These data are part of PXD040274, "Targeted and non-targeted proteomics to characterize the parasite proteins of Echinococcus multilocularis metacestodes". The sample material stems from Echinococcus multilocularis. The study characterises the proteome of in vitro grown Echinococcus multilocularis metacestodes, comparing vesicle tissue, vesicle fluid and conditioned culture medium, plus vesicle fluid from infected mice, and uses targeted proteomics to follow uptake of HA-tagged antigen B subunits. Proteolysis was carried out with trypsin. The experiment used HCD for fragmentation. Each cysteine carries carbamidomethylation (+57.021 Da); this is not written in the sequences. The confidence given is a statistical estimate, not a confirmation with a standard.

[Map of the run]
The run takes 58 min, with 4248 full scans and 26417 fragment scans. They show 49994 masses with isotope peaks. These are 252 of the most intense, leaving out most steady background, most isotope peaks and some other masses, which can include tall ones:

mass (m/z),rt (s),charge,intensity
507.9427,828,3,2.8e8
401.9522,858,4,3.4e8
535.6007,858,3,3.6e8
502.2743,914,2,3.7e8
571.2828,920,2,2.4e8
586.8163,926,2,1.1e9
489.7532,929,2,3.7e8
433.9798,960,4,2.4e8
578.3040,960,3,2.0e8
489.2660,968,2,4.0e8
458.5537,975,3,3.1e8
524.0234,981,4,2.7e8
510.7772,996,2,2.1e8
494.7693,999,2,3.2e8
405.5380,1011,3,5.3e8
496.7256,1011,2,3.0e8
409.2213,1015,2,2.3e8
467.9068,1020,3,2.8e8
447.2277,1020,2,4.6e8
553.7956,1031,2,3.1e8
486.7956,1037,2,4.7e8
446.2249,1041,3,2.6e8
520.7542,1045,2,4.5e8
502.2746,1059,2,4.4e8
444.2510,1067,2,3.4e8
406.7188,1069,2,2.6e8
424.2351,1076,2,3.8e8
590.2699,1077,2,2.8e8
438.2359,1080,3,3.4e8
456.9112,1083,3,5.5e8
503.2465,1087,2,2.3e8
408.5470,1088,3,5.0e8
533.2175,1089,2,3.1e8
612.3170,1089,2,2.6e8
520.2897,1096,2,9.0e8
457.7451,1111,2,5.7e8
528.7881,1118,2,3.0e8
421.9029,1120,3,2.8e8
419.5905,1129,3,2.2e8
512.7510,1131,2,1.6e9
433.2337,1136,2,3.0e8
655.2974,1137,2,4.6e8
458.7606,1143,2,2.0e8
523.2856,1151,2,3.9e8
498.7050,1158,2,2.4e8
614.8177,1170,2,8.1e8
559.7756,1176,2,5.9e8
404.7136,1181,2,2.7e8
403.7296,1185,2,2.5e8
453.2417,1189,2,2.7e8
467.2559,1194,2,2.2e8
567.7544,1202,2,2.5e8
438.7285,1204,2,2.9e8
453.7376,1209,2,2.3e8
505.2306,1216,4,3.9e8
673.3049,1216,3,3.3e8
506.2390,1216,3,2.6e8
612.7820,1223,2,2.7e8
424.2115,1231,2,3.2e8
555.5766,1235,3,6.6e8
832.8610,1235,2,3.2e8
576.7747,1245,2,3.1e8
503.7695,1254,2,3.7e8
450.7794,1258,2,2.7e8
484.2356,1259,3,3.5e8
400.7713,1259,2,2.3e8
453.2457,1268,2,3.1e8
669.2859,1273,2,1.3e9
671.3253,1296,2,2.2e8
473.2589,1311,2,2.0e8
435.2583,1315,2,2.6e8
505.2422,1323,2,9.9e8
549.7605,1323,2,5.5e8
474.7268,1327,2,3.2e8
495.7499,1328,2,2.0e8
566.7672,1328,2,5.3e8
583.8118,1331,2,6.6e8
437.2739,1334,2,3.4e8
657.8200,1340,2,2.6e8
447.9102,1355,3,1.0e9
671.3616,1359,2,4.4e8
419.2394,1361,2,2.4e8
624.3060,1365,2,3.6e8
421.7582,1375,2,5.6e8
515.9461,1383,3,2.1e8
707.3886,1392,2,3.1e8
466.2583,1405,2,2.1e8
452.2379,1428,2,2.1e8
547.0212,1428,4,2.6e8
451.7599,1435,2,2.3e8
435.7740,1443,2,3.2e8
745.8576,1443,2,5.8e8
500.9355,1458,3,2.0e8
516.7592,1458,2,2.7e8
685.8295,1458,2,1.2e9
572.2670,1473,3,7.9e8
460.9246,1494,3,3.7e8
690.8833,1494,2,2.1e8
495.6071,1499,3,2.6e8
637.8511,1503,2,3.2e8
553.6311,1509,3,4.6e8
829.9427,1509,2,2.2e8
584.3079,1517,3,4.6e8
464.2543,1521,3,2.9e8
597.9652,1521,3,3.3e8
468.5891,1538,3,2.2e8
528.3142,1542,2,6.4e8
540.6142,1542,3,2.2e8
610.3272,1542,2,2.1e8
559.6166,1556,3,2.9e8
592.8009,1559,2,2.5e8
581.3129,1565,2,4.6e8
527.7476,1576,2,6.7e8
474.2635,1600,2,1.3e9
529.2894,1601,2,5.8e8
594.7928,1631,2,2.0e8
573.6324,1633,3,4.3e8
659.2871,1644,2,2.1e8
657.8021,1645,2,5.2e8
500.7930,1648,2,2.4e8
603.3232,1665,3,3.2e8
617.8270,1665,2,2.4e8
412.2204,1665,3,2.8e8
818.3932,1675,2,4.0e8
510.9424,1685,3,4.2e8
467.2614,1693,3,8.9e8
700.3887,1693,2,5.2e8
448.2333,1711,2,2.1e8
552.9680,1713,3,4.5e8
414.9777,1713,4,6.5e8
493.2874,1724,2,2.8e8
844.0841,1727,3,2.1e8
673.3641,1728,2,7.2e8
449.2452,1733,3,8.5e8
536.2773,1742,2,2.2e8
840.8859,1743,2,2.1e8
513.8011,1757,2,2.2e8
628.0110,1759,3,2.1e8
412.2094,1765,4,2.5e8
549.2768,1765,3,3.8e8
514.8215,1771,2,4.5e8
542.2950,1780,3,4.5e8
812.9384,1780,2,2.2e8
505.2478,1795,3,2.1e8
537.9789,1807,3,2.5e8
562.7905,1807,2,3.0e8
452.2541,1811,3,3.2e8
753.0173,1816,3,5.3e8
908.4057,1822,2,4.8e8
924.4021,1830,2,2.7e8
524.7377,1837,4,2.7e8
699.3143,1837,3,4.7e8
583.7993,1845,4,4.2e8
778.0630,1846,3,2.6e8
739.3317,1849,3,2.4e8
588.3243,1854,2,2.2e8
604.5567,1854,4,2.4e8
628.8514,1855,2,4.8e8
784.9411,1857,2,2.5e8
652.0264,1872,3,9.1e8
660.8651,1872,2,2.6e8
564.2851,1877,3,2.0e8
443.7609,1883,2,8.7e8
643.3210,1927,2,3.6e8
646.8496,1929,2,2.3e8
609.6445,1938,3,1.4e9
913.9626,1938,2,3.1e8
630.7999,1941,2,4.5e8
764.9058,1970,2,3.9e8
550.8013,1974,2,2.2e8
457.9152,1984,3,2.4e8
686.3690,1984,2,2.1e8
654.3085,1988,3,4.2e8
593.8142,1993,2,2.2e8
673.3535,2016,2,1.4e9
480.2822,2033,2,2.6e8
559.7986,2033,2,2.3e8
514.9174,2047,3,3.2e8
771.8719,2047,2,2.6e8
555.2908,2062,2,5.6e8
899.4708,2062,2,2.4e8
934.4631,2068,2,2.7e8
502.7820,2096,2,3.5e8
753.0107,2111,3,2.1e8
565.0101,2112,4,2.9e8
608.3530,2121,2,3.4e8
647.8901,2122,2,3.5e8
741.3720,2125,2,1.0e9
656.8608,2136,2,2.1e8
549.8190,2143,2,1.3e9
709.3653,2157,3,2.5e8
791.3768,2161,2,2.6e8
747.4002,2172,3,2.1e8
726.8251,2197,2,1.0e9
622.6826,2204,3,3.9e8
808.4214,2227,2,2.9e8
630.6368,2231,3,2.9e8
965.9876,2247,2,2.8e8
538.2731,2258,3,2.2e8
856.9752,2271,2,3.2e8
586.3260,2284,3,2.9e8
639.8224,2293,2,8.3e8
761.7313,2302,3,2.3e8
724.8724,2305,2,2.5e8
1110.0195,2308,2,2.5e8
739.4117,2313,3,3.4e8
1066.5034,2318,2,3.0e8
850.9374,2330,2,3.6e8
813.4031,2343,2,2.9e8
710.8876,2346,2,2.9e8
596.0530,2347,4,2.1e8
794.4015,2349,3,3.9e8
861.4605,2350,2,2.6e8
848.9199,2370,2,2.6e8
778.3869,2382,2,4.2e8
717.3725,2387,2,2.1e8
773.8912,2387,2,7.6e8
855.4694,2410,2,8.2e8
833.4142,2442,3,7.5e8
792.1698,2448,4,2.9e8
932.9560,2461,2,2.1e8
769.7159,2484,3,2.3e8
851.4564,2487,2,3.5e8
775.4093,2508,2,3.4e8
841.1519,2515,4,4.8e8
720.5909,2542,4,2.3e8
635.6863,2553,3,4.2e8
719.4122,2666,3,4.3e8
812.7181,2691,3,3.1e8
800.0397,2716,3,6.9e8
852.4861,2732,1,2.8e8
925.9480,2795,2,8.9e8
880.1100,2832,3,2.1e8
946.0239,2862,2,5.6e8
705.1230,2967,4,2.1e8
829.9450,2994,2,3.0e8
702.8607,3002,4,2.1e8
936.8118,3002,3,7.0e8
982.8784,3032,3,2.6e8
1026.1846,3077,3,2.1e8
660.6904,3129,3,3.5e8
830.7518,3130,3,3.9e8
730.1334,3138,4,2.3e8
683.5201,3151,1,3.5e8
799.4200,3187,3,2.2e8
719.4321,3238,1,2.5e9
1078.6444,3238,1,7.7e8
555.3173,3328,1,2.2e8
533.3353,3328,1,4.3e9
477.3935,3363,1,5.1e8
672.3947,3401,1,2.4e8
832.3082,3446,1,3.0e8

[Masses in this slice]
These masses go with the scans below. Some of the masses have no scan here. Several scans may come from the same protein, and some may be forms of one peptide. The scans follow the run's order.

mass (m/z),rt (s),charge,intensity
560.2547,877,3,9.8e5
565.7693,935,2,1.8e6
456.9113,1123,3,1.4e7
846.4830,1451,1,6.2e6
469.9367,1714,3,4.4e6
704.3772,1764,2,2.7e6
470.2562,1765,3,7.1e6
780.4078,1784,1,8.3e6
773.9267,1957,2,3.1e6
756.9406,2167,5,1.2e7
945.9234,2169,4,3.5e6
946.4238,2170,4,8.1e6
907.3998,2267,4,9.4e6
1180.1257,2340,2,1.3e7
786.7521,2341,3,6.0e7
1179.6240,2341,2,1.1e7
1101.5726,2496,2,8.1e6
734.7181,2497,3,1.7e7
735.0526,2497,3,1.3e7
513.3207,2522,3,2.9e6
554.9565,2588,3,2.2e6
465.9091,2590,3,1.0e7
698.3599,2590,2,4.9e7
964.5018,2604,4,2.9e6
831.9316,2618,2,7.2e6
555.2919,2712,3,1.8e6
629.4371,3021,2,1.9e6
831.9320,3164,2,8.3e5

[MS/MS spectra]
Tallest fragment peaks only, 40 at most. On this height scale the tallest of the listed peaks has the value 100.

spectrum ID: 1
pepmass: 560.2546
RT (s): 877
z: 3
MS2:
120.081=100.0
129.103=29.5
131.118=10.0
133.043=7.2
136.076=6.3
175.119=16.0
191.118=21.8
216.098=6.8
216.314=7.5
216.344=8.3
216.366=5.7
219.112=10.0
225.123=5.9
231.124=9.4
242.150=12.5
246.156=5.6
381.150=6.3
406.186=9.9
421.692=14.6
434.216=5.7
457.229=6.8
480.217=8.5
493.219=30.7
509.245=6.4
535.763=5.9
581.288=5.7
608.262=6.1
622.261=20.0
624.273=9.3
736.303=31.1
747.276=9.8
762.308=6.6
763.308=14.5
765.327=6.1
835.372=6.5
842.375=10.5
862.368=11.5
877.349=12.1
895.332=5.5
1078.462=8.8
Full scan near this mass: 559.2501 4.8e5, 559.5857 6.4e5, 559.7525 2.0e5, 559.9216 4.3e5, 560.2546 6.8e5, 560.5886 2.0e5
Peak annotations: 175.119 = y1 | 246.156 = y2 | 406.186 = y3 | 493.219 = y4 | 622.261 = y5 | 736.303 = y6 | 835.372 = y7 | 1078.462 = y10 | 608.262 = y11^2 | 219.112 = b2 | 842.375 = b8 | 421.692 = b8^2 | 581.288 = b5-H2O | 191.118 = a2 | 381.150 = int HGAD | 120.081 = immonium F | 133.043 = immonium C(cam)
Candidates, best first:
- FADKHGADVNESCAR as its M+2 isotope (99%)
Source protein: Pre mRNA splicing factor SYF1 (EmuJ_000237200, A0A087W1U9)

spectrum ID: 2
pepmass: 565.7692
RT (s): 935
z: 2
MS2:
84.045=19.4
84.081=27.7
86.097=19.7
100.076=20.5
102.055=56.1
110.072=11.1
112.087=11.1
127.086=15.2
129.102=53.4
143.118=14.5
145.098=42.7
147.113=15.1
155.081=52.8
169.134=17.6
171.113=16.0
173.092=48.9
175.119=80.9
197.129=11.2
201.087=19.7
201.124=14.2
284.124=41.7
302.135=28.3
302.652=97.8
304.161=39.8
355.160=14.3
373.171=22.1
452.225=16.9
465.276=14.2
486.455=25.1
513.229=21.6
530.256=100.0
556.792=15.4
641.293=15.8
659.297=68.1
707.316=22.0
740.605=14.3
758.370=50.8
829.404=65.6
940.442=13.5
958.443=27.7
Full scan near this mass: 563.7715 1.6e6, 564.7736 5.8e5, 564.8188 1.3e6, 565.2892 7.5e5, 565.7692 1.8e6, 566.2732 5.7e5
Peak annotations: 175.119 = y1 | 304.161 = y2 | 530.256 = y4 | 659.297 = y5 | 758.370 = y6 | 829.404 = y7 | 958.443 = y8 | 173.092 = b2 | 302.135 = b3 | 373.171 = b4 | 513.229 = y4-NH3 | 641.293 = y5-H2O | 940.442 = y8-H2O | 155.081 = b2-H2O | 284.124 = b3-H2O | 355.160 = b4-H2O | 145.098 = a2 | 143.118 = int AV-CO | 171.113 = int AV | 201.087 = int EA | 84.045 = immonium E-H2O | 102.055 = immonium E | 112.087 = immonium R-NH3
Candidates, best first:
- ATEAVEPEER (99%)
Source protein: Pre mRNA splicing factor SYF1 (EmuJ_000237200, A0A087W1U9)

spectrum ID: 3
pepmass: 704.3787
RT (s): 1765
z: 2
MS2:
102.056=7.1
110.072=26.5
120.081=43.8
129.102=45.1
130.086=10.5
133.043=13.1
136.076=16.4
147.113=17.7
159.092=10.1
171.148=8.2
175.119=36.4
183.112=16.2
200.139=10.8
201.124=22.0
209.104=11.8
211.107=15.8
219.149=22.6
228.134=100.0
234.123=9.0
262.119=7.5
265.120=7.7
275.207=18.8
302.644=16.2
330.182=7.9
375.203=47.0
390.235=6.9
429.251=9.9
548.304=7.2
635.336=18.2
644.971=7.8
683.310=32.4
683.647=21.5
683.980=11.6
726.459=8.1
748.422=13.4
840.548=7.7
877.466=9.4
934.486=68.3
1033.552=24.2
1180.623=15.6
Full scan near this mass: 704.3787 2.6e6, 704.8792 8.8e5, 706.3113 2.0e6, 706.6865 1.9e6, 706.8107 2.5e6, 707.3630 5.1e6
Peak annotations: 147.113 = y1 | 275.207 = y2 | 390.235 = y3 | 548.304 = y5 | 635.336 = y6 | 748.422 = y7 | 877.466 = y8 | 934.486 = y9 | 1033.552 = y10 | 1180.623 = y11 | 228.134 = b2 | 375.203 = b3 | 129.102 = y1-H2O | 130.086 = y1-NH3 | 211.107 = b2-NH3 | 200.139 = a2 | 183.112 = int LS-H2O | 201.124 = int LS | 234.123 = int NF-CO | 262.119 = int NF | 102.056 = immonium E | 120.081 = immonium F
Candidates, best first:
- LNFVGELSSADKK (99%)
Source protein: type I protein arginine methyltransferase (EmuJ_001035900, A0A068YK34)

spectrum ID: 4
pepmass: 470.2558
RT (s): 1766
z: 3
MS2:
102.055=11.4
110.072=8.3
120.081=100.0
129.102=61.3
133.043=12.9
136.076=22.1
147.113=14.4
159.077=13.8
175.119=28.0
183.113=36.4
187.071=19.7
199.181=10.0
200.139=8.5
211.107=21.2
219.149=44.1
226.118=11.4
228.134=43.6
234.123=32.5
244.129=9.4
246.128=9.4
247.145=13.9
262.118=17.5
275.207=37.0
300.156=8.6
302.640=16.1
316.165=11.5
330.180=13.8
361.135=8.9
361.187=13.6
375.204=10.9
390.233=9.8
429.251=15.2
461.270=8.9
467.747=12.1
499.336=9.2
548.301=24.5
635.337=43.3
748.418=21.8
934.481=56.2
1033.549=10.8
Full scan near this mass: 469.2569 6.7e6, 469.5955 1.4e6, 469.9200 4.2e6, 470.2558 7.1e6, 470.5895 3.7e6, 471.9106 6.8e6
Peak annotations: 147.113 = y1 | 275.207 = y2 | 390.233 = y3 | 461.270 = y4 | 548.301 = y5 | 635.337 = y6 | 748.418 = y7 | 934.481 = y9 | 467.747 = y9^2 | 1033.549 = y10 | 228.134 = b2 | 375.204 = b3 | 129.102 = y1-H2O | 211.107 = b2-NH3 | 200.139 = a2 | 159.077 = int SA | 187.071 = int GE | 219.149 = int FV-CO | 234.123 = int NF-CO | 244.129 = int DK | 247.145 = int FV | 262.118 = int NF | 300.156 = int GEL | 361.135 = int SSAD | 361.187 = int NFV | 102.055 = immonium E | 120.081 = immonium F
Candidates, best first:
- LNFVGELSSADKK as its M+1 isotope (99%)
Source protein: type I protein arginine methyltransferase (EmuJ_001035900, A0A068YK34)

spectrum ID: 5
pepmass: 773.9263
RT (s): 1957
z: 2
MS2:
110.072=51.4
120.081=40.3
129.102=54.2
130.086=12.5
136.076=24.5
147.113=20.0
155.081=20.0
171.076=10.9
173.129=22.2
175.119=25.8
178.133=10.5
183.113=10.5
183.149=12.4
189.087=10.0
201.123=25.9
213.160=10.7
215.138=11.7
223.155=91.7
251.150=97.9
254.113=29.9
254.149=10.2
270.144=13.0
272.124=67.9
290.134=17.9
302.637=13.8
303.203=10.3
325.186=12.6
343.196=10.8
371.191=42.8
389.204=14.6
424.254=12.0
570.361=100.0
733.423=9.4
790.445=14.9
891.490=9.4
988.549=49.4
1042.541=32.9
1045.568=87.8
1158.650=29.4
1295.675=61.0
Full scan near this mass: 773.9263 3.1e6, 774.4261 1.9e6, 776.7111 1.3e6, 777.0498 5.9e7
Peak annotations: 147.113 = y1 | 303.203 = y3 | 570.361 = y6 | 733.423 = y7 | 790.445 = y8 | 891.490 = y9 | 988.549 = y10 | 1045.568 = y11 | 1158.650 = y12 | 189.087 = b2 | 290.134 = b3 | 389.204 = b4 | 129.102 = y1-H2O | 130.086 = y1-NH3 | 171.076 = b2-H2O | 272.124 = b3-H2O | 371.191 = b4-H2O | 155.081 = int GP | 173.129 = int TV-CO | 183.113 = int TV-H2O | 201.123 = int TV | 213.160 = int VL | 325.186 = int PGLG | 424.254 = int PGLGV | 136.076 = immonium Y
Candidates, best first:
- TSTVLGPTGYPGLGVK (99%)
Source protein: Nuclear pore complex protein Nup54 (EmuJ_000893700, A0A068YDB8)

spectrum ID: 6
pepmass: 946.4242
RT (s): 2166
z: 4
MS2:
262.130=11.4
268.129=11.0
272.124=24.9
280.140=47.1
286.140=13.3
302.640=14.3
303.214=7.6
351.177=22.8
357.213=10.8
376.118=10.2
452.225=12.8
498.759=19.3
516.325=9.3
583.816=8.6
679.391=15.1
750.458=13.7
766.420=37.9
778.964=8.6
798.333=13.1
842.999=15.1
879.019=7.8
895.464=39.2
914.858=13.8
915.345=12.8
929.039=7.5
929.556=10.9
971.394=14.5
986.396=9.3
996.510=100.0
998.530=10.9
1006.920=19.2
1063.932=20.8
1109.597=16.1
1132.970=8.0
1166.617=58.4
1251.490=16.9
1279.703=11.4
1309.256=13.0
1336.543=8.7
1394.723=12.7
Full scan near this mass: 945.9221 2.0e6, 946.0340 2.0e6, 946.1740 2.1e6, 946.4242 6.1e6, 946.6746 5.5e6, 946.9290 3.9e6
Peak annotations: 303.214 = y2 | 516.325 = y4 | 679.391 = y5 | 766.420 = y6 | 895.464 = y7 | 996.510 = y8 | 498.759 = y8^2 | 1109.597 = y9 | 1166.617 = y10 | 583.816 = y10^2 | 1279.703 = y11 | 1394.723 = y12 | 280.140 = b3 | 351.177 = b4 | 452.225 = b5 | 798.333 = b9 | 986.396 = b11 | 914.858 = b18^2 | 971.394 = b19^2 | 1006.920 = b20^2 | 1063.932 = b21^2 | 1251.490 = b24^2 | 1336.543 = b26^2 | 262.130 = b3-H2O | 286.140 = int GLD | 376.118 = int DME
Candidates, best first:
- AAHATGSSDMGLDMEHGCIANMEDLGITESYNVKR as its M+2 isotope (99%)
Source protein: T-complex protein 1 subunit beta (EmuJ_000702700, A0A068Y3Z8)

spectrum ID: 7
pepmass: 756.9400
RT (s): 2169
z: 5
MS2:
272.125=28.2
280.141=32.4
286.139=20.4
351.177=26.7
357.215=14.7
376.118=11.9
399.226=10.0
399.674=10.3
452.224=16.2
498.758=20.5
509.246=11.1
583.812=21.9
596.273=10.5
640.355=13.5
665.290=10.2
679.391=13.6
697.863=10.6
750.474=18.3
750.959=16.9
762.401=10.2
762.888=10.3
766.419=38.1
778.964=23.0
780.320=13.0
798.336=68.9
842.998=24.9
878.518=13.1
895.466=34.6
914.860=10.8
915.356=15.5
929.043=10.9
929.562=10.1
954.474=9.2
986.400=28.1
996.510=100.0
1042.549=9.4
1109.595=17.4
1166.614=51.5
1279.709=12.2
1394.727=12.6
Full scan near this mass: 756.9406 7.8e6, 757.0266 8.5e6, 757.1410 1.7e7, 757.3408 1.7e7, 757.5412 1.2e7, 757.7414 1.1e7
Peak annotations: 679.391 = y5 | 766.419 = y6 | 895.466 = y7 | 996.510 = y8 | 498.758 = y8^2 | 1109.595 = y9 | 1166.614 = y10 | 583.812 = y10^2 | 1279.709 = y11 | 640.355 = y11^2 | 1394.727 = y12 | 697.863 = y12^2 | 280.141 = b3 | 351.177 = b4 | 452.224 = b5 | 509.246 = b6 | 596.273 = b7 | 798.336 = b9 | 399.674 = b9^2 | 986.400 = b11 | 914.860 = b18^2 | 665.290 = b8-H2O | 780.320 = b9-H2O | 286.139 = int GLD | 376.118 = int DME | 399.226 = int DLGI | 915.356 = b18^2 iso1
Candidates, best first:
- AAHATGSSDMGLDMEHGCIANMEDLGITESYNVKR (99%)
Source protein: T-complex protein 1 subunit beta (EmuJ_000702700, A0A068Y3Z8)

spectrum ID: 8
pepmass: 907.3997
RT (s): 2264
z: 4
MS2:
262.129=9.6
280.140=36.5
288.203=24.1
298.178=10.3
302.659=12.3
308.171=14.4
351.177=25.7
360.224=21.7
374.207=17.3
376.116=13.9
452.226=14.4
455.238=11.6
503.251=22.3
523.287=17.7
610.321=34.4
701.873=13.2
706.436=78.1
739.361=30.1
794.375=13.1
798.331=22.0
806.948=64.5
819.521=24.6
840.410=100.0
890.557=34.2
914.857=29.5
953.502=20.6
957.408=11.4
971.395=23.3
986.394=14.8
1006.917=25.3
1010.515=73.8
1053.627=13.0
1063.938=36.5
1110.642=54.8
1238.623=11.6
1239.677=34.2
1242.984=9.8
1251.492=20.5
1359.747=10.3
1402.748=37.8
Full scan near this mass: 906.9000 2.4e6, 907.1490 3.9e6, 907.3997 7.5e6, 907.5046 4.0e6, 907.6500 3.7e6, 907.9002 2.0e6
Peak annotations: 360.224 = y3 | 523.287 = y4 | 610.321 = y5 | 739.361 = y6 | 840.410 = y7 | 953.502 = y8 | 1010.515 = y9 | 1238.623 = y11 | 280.140 = b3 | 351.177 = b4 | 452.226 = b5 | 798.331 = b9 | 986.394 = b11 | 914.857 = b18^2 | 971.395 = b19^2 | 1006.917 = b20^2 | 1063.938 = b21^2 | 1251.492 = b24^2 | 262.129 = b3-H2O | 1242.984 = b24-NH3^2 | 376.116 = int DME
Candidates, best first:
- AAHATGSSDMGLDMEHGCIANMEDLGITESYNVK as its M+2 isotope (99%)
Source protein: T-complex protein 1 subunit beta (EmuJ_000702700, A0A068Y3Z8)

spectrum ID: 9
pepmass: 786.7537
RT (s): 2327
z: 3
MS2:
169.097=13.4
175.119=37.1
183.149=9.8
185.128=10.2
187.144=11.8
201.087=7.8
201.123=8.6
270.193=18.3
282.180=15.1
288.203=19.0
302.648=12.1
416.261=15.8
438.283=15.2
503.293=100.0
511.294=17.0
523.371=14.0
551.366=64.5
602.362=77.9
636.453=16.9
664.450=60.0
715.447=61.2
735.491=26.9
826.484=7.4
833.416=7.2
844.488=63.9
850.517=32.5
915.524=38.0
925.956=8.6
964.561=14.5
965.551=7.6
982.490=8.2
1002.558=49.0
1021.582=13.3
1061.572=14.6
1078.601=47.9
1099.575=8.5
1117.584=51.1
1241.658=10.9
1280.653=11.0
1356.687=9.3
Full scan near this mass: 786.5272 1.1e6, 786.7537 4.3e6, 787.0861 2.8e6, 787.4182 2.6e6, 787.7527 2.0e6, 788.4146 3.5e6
Peak annotations: 175.119 = y1 | 288.203 = y2 | 416.261 = y3 | 503.293 = y4 | 602.362 = y5 | 715.447 = y6 | 844.488 = y7 | 915.524 = y8 | 1002.558 = y9 | 1117.584 = y10 | 1280.653 = y11 | 270.193 = b2 | 438.283 = b4 | 551.366 = b5 | 664.450 = b6 | 735.491 = b7 | 850.517 = b8 | 964.561 = b9 | 1021.582 = b10 | 511.294 = b10^2 | 1078.601 = b11 | 1241.658 = b12 | 1356.687 = b13 | 826.484 = y7-H2O | 1099.575 = y10-H2O | 1061.572 = b11-NH3 | 523.371 = a5 | 636.453 = a6 | 169.097 = int PA | 185.128 = int AI | 201.087 = int AE | 282.180 = int LPA
Candidates, best first:
- RLPAIIADNGGYDSAELVSQLR (99%)
Source protein: T-complex protein 1 subunit beta (EmuJ_000702700, A0A068Y3Z8)

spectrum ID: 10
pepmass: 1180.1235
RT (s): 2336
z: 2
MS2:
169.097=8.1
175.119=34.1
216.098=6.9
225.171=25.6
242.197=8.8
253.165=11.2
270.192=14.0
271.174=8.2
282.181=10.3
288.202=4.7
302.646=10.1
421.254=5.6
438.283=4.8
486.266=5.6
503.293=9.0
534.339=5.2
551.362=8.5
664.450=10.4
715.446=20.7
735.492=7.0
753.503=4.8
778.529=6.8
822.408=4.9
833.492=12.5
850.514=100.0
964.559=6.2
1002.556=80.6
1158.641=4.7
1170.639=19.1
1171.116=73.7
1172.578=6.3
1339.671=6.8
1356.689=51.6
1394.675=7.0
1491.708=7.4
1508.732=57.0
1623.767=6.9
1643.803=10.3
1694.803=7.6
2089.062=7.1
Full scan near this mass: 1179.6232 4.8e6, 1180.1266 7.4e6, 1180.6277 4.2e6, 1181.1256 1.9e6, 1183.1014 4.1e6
Peak annotations: 175.119 = y1 | 288.202 = y2 | 503.293 = y4 | 715.446 = y6 | 1002.556 = y9 | 1508.732 = y14 | 1623.767 = y15 | 1694.803 = y16 | 2089.062 = y20 | 270.192 = b2 | 438.283 = b4 | 551.362 = b5 | 664.450 = b6 | 735.492 = b7 | 850.514 = b8 | 964.559 = b9 | 1356.689 = b13 | 1643.803 = b16 | 822.408 = b16^2 | 271.174 = y2-NH3 | 486.266 = y4-NH3 | 1491.708 = y14-NH3 | 253.165 = b2-NH3 | 421.254 = b4-NH3 | 534.339 = b5-NH3 | 833.492 = b8-NH3 | 1339.671 = b13-NH3 | 242.197 = a2 | 1171.116 = parent-NH3^2 | 169.097 = int PA | 216.098 = int SQ | 282.181 = int LPA
Candidates, best first:
- RLPAIIADNGGYDSAELVSQLR as its M+1 isotope (99%)
Source protein: T-complex protein 1 subunit beta (EmuJ_000702700, A0A068Y3Z8)

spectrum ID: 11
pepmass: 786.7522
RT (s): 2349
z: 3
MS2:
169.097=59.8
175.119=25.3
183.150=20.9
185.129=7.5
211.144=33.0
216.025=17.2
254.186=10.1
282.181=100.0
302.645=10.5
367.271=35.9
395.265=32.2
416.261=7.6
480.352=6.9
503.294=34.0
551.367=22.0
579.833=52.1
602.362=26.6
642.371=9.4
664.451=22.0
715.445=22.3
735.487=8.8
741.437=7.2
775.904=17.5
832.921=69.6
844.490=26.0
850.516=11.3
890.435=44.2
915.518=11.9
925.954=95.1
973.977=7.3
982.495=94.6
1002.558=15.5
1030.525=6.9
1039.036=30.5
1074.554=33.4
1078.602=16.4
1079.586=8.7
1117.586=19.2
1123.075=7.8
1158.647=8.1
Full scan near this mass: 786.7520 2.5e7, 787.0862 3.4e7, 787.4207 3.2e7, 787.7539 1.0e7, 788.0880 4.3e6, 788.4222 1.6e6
Same neutral mass and time as scan 9, whose y3, y4, y5, y6, y7, y8, y9 and y10 recur. So it is probably the same peptide, though this scan can't settle it alone.
Peak annotations: no assignments
Candidates, best first: unknown

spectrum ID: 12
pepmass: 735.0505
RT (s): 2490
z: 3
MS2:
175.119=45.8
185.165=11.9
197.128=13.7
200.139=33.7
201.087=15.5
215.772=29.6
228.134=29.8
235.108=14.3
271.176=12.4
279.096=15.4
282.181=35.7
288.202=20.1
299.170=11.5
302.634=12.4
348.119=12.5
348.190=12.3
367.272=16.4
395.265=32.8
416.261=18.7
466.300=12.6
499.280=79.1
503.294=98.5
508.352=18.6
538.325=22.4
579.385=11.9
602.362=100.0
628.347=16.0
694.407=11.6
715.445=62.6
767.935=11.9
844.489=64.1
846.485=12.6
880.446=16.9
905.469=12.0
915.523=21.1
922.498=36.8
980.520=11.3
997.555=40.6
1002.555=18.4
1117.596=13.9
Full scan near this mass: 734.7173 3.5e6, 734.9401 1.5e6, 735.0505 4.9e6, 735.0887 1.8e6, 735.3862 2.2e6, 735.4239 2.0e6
Peak annotations: 175.119 = y1 | 288.202 = y2 | 416.261 = y3 | 503.294 = y4 | 602.362 = y5 | 715.445 = y6 | 844.489 = y7 | 915.523 = y8 | 1002.555 = y9 | 282.181 = b3 | 395.265 = b4 | 508.352 = b5 | 579.385 = b6 | 694.407 = b7 | 922.498 = b10 | 271.176 = y2-NH3 | 905.469 = b10-NH3 | 367.272 = a4 | 201.087 = int AE | 279.096 = int YD | 466.300 = int PAIIA
Candidates, best first:
- LPAIIADNGGYDSAELVSQLR as its M+1 isotope (90%)
- LPAIIADN(deam)GGYDSAELVSQLR (10%)
Either deamidation, or the instrument picked a heavier isotope.
Source protein: T-complex protein 1 subunit beta (EmuJ_000702700, A0A068Y3Z8)

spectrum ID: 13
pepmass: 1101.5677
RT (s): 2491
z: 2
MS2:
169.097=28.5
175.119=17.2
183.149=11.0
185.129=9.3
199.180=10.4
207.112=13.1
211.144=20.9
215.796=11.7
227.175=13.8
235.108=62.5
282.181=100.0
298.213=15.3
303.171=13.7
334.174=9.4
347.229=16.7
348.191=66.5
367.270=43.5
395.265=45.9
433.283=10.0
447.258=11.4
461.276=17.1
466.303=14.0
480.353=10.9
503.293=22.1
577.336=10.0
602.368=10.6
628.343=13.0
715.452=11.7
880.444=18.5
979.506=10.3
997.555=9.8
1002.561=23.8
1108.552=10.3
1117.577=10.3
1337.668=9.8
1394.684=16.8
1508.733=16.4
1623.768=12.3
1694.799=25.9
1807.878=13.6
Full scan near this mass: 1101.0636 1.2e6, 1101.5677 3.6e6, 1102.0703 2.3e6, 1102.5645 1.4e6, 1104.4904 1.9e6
Relative to scan 9, the neutral mass is about 156.12 Da lighter. The peaks in common include that scan's y1, y4, y5, y6, y9 and y10.
Peak annotations: 175.119 = y1 | 503.293 = y4 | 602.368 = y5 | 715.452 = y6 | 1002.561 = y9 | 1117.577 = y10 | 1337.668 = y12 | 1394.684 = y13 | 1508.733 = y14 | 1623.768 = y15 | 1694.799 = y16 | 1807.878 = y17 | 211.144 = b2 | 282.181 = b3 | 395.265 = b4 | 183.149 = a2 | 367.270 = a4 | 169.097 = int PA | 185.129 = int AI | 199.180 = int II-CO | 227.175 = int II | 298.213 = int AII | 466.303 = int PAIIA
Candidates, best first:
- LPAIIADNGGYDSAELVSQLR (90%)
Source protein: T-complex protein 1 subunit beta (EmuJ_000702700, A0A068Y3Z8)

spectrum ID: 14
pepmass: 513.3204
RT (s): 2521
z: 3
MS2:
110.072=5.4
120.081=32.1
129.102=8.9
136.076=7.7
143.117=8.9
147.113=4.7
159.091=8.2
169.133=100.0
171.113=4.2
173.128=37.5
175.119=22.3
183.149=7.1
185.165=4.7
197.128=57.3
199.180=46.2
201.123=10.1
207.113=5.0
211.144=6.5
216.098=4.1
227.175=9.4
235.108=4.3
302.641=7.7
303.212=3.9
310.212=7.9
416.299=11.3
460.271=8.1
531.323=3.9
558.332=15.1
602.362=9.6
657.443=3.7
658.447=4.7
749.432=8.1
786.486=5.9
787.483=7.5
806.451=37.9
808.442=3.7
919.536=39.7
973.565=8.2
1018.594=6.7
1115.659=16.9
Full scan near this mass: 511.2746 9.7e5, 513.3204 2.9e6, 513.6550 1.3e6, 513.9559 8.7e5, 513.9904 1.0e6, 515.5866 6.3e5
Peak annotations: 175.119 = y1 | 303.212 = y2 | 416.299 = y3 | 531.323 = y4 | 602.362 = y5 | 749.432 = y6 | 806.451 = y7 | 919.536 = y8 | 460.271 = y8^2 | 1018.594 = y9 | 1115.659 = y10 | 558.332 = y10^2 | 227.175 = b2 | 199.180 = a2 | 143.117 = int IG-CO | 169.133 = int PV-CO | 171.113 = int IG | 183.149 = int IP-CO | 197.128 = int PV | 211.144 = int IP | 310.212 = int IPV | 120.081 = immonium F
Candidates, best first:
- LIPVPVIGFADLKR (99%)
Source protein: Nuclear pore complex protein Nup54 (EmuJ_000893700, A0A068YDB8)

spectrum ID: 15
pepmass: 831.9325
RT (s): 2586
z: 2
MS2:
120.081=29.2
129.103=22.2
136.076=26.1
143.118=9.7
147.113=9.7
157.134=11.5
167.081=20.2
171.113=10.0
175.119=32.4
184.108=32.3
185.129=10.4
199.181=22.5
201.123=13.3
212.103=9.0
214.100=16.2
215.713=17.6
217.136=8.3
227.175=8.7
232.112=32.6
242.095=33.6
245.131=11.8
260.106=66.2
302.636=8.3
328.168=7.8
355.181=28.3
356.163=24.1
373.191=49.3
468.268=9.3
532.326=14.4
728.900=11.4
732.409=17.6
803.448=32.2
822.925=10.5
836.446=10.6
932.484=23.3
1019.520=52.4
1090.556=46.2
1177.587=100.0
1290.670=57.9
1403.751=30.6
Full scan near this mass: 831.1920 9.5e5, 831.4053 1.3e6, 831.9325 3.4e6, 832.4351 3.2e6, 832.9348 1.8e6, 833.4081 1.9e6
Peak annotations: 175.119 = y1 | 532.326 = y4 | 732.409 = y6 | 803.448 = y7 | 932.484 = y8 | 1019.520 = y9 | 1090.556 = y10 | 1177.587 = y11 | 1290.670 = y12 | 1403.751 = y13 | 260.106 = b2 | 373.191 = b3 | 242.095 = b2-H2O | 355.181 = b3-H2O | 356.163 = b3-NH3 | 468.268 = b4-H2O | 232.112 = a2 | 822.925 = parent-H2O^2 | 199.181 = int II-CO | 201.123 = int IS | 217.136 = int MI-CO | 227.175 = int II | 245.131 = int MI
Candidates, best first:
- QMIISASEAAEMIIR (99%)
Source protein: T-complex protein 1 subunit beta (EmuJ_000702700, A0A068Y3Z8)

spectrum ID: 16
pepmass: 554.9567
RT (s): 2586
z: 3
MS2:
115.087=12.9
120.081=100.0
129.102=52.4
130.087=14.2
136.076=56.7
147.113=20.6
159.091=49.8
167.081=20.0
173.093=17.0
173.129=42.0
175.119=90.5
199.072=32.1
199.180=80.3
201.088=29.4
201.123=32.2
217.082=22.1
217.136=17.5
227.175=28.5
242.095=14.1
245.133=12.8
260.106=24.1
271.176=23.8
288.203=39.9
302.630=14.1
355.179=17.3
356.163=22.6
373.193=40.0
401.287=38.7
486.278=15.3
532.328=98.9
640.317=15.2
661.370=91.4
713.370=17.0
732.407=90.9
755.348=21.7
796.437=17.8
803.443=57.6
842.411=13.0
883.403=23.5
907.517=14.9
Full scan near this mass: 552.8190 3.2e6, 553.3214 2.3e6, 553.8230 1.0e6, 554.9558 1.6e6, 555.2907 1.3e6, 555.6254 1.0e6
The same neutral mass as scan 15, at another charge and at about the same time. The peaks in common include scan 15's b2, b3, y1, y4, y6 and y7.
Peak annotations: 175.119 = y1 | 288.203 = y2 | 401.287 = y3 | 532.328 = y4 | 661.370 = y5 | 732.407 = y6 | 803.443 = y7 | 260.106 = b2 | 373.193 = b3 | 486.278 = b4 | 271.176 = y2-NH3 | 242.095 = b2-H2O | 355.179 = b3-H2O | 356.163 = b3-NH3 | 713.370 = b7-H2O | 842.411 = b8-H2O | 173.093 = int EA-CO | 173.129 = int IS-CO | 199.072 = int SE-H2O | 199.180 = int II-CO | 201.088 = int EA | 201.123 = int IS | 217.082 = int SE | 217.136 = int MI-CO | 227.175 = int II | 245.133 = int MI
Candidates, best first:
- QMIISASEAAEMIIR (99%)
Source protein: T-complex protein 1 subunit beta (EmuJ_000702700, A0A068Y3Z8)

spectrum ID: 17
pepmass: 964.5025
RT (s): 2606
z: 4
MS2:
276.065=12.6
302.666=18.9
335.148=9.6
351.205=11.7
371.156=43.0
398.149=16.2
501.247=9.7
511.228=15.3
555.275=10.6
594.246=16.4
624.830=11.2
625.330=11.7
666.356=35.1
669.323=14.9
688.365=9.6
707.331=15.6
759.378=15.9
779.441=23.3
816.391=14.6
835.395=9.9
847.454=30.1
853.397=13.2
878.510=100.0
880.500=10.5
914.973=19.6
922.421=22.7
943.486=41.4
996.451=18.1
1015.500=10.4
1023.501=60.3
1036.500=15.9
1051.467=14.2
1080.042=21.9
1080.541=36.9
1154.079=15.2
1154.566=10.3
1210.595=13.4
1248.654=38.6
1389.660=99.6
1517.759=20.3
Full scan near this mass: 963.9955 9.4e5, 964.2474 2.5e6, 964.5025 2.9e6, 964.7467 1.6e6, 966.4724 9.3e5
Peak annotations: 335.148 = y2 | 594.246 = y4 | 707.331 = y5 | 835.395 = y6 | 922.421 = y7 | 1051.467 = y8 | 1389.660 = y11 | 1517.759 = y12 | 759.378 = y12^2 | 914.973 = y15^2 | 943.486 = y16^2 | 1023.501 = y17^2 | 1080.042 = y18^2 | 1210.595 = y20^2 | 666.356 = b7 | 779.441 = b8 | 878.510 = b9 | 1248.654 = b13 | 624.830 = b13^2 | 847.454 = b17^2 | 371.156 = int PASD | 501.247 = int QLCV | 555.275 = int PQLES | 625.330 = b13^2 iso1 | 1080.541 = y18^2 iso1
Candidates, best first:
- LVSGATHIVPASDLANFLCGPTIKPQLESQLCVCR as its M+3 isotope (99%)
Source protein: Nuclear pore complex protein Nup54 (EmuJ_000893700, A0A068YDB8)

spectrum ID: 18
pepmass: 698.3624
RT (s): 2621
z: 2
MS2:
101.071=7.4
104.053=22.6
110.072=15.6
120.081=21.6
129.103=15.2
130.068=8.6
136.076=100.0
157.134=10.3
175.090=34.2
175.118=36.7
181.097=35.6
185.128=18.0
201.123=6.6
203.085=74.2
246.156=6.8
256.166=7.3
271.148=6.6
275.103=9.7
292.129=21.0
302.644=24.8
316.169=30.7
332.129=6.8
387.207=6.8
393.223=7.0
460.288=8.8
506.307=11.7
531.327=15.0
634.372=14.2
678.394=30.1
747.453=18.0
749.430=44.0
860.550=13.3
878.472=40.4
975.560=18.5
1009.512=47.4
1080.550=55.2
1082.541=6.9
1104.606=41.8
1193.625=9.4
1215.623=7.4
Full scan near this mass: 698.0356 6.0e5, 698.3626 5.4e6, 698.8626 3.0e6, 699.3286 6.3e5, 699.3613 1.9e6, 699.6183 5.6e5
Peak annotations: 175.118 = y1 | 460.288 = y4 | 531.327 = y5 | 678.394 = y6 | 749.430 = y7 | 878.472 = y8 | 1009.512 = y9 | 1080.550 = y10 | 1193.625 = y11 | 203.085 = b2 | 316.169 = b3 | 387.207 = b4 | 175.090 = a2 | 157.134 = int AI-CO | 185.128 = int AI | 256.166 = int AIA | 332.129 = int AME | 104.053 = immonium M | 120.081 = immonium F
Candidates, best first:
- MAIAMEAFATALR (99%)
Source protein: T-complex protein 1 subunit beta (EmuJ_000702700, A0A068Y3Z8)

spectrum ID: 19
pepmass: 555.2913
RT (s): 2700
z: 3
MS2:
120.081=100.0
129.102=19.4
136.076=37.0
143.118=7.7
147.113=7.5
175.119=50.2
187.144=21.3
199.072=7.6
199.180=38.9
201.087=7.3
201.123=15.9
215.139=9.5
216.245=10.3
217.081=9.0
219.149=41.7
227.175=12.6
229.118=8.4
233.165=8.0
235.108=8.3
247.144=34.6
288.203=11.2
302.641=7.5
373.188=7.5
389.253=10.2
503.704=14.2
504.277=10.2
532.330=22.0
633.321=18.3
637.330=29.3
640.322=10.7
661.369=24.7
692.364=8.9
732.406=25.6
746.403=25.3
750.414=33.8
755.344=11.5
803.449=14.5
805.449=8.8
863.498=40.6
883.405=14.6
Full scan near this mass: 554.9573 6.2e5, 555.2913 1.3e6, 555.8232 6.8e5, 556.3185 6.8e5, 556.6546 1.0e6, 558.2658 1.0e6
Peak annotations: 175.119 = y1 | 288.203 = y2 | 532.330 = y4 | 661.369 = y5 | 732.406 = y6 | 803.449 = y7 | 373.188 = b3 | 637.330 = y12-NH3^2
Candidates, best first:
- QMIISASEAAEMIIR as its M+1 isotope (99%)
Source protein: T-complex protein 1 subunit beta (EmuJ_000702700, A0A068Y3Z8)

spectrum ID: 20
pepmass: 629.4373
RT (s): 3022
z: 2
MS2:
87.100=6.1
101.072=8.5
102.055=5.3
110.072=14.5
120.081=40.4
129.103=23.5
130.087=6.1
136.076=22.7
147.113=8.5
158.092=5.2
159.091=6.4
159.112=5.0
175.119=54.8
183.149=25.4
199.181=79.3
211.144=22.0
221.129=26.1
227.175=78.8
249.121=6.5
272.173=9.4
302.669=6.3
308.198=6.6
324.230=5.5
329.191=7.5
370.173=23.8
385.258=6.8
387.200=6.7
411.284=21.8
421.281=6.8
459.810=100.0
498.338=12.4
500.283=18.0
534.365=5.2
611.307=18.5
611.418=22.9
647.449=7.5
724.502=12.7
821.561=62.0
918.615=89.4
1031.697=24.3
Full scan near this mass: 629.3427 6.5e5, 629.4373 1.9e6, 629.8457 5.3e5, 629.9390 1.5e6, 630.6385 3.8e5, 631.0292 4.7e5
Peak annotations: 175.119 = y1 | 272.173 = y2 | 385.258 = y3 | 498.338 = y4 | 724.502 = y6 | 821.561 = y7 | 411.284 = y7^2 | 918.615 = y8 | 459.810 = y8^2 | 1031.697 = y9 | 227.175 = b2 | 534.365 = b5 | 647.449 = b6 | 158.092 = y1-NH3 | 199.181 = a2 | 183.149 = int LP-CO | 211.144 = int LP | 308.198 = int LPP | 324.230 = int ILP | 421.281 = int ILPP
Candidates, best first:
- IILPPLLLLPR (99%)
Source protein: Cap-specific mRNA (nucleoside-2'-O-)-methyltransferase 1 (EmuJ_000744100, A0A068Y531)

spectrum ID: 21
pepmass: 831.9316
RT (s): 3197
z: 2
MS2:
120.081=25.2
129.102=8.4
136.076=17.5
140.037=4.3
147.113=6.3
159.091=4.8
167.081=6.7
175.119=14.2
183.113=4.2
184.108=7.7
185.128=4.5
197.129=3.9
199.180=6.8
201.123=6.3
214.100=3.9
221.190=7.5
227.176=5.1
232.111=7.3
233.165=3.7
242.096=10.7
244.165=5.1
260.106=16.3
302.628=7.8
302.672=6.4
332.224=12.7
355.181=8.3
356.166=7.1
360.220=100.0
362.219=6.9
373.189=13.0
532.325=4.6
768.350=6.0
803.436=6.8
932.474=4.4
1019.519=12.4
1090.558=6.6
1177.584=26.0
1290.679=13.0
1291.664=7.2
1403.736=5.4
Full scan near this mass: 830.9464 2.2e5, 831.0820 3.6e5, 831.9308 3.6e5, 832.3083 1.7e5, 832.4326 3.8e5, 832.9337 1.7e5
The same neutral mass as scan 16, at another charge, but 10 min later. The peaks in common include scan 16's b2, b3, y1, y4 and y7.
Peak annotations: 175.119 = y1 | 532.325 = y4 | 803.436 = y7 | 932.474 = y8 | 1019.519 = y9 | 1090.558 = y10 | 1177.584 = y11 | 1290.679 = y12 | 1403.736 = y13 | 260.106 = b2 | 373.189 = b3 | 242.096 = b2-H2O | 355.181 = b3-H2O | 356.166 = b3-NH3 | 232.111 = a2
Candidates, best first:
- QMIISASEAAEMIIR (99%)
Source protein: T-complex protein 1 subunit beta (EmuJ_000702700, A0A068Y3Z8)

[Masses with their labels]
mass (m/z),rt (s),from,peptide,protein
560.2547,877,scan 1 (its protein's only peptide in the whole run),FADKHGADVNESCAR as its M+2 isotope,Pre mRNA splicing factor SYF1 (A0A087W1U9) (rests on one peptide)
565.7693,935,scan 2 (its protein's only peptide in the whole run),ATEAVEPEER,Pre mRNA splicing factor SYF1 (A0A087W1U9) (rests on one peptide)
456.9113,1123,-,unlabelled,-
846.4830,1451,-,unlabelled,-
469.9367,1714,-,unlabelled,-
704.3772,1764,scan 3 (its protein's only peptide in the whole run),LNFVGELSSADKK,type I protein arginine methyltransferase (A0A068YK34) (rests on one peptide)
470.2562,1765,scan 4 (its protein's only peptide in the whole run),LNFVGELSSADKK as its M+1 isotope,type I protein arginine methyltransferase (A0A068YK34) (rests on one peptide)
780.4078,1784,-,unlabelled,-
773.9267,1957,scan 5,TSTVLGPTGYPGLGVK,Nuclear pore complex protein Nup54 (A0A068YDB8)
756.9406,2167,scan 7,AAHATGSSDMGLDMEHGCIANMEDLGITESYNVKR,T-complex protein 1 subunit beta (A0A068Y3Z8)
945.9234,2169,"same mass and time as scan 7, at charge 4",AAHATGSSDMGLDMEHGCIANMEDLGITESYNVKR,T-complex protein 1 subunit beta (A0A068Y3Z8)
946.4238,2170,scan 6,AAHATGSSDMGLDMEHGCIANMEDLGITESYNVKR as its M+2 isotope,T-complex protein 1 subunit beta (A0A068Y3Z8)
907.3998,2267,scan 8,AAHATGSSDMGLDMEHGCIANMEDLGITESYNVK as its M+2 isotope,T-complex protein 1 subunit beta (A0A068Y3Z8)
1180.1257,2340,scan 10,RLPAIIADNGGYDSAELVSQLR as its M+1 isotope,T-complex protein 1 subunit beta (A0A068Y3Z8)
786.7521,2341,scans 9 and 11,RLPAIIADNGGYDSAELVSQLR,T-complex protein 1 subunit beta (A0A068Y3Z8)
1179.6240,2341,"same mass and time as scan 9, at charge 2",RLPAIIADNGGYDSAELVSQLR,T-complex protein 1 subunit beta (A0A068Y3Z8)
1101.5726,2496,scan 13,LPAIIADNGGYDSAELVSQLR,T-complex protein 1 subunit beta (A0A068Y3Z8)
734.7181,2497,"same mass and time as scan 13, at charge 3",LPAIIADNGGYDSAELVSQLR,T-complex protein 1 subunit beta (A0A068Y3Z8)
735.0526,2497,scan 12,LPAIIADNGGYDSAELVSQLR as its M+1 isotope,T-complex protein 1 subunit beta (A0A068Y3Z8)
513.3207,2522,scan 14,LIPVPVIGFADLKR,Nuclear pore complex protein Nup54 (A0A068YDB8)
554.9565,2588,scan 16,QMIISASEAAEMIIR,T-complex protein 1 subunit beta (A0A068Y3Z8)
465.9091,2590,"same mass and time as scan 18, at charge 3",MAIAMEAFATALR,T-complex protein 1 subunit beta (A0A068Y3Z8)
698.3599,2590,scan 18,MAIAMEAFATALR,T-complex protein 1 subunit beta (A0A068Y3Z8)
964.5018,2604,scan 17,LVSGATHIVPASDLANFLCGPTIKPQLESQLCVCR as its M+3 isotope,Nuclear pore complex protein Nup54 (A0A068YDB8)
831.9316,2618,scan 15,QMIISASEAAEMIIR,T-complex protein 1 subunit beta (A0A068Y3Z8)
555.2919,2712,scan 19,QMIISASEAAEMIIR as its M+1 isotope,T-complex protein 1 subunit beta (A0A068Y3Z8)
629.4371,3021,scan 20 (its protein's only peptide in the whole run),IILPPLLLLPR,Cap-specific mRNA (nucleoside-2'-O-)-methyltransferase 1 (A0A068Y531) (rests on one peptide)
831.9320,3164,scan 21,QMIISASEAAEMIIR,T-complex protein 1 subunit beta (A0A068Y3Z8)

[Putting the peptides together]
- Scans 1 and 2: 2 peptides of Pre mRNA splicing factor SYF1 (EmuJ_000237200, A0A087W1U9). These scans cover residues 145-159 and 615-624 of its 863 residues.
- Scans 5, 14 and 17: 3 peptides of Nuclear pore complex protein Nup54 (EmuJ_000893700, A0A068YDB8). These scans cover residues 297-331, 372-385 and 567-582 of its 587 residues.
- Scans 6, 7, 8, 9, 10, 12, 13, 15, 16, 18, 19 and 21: 6 peptides of T-complex protein 1 subunit beta (EmuJ_000702700, A0A068Y3Z8). These scans cover residues 513-597 of its 614 residues.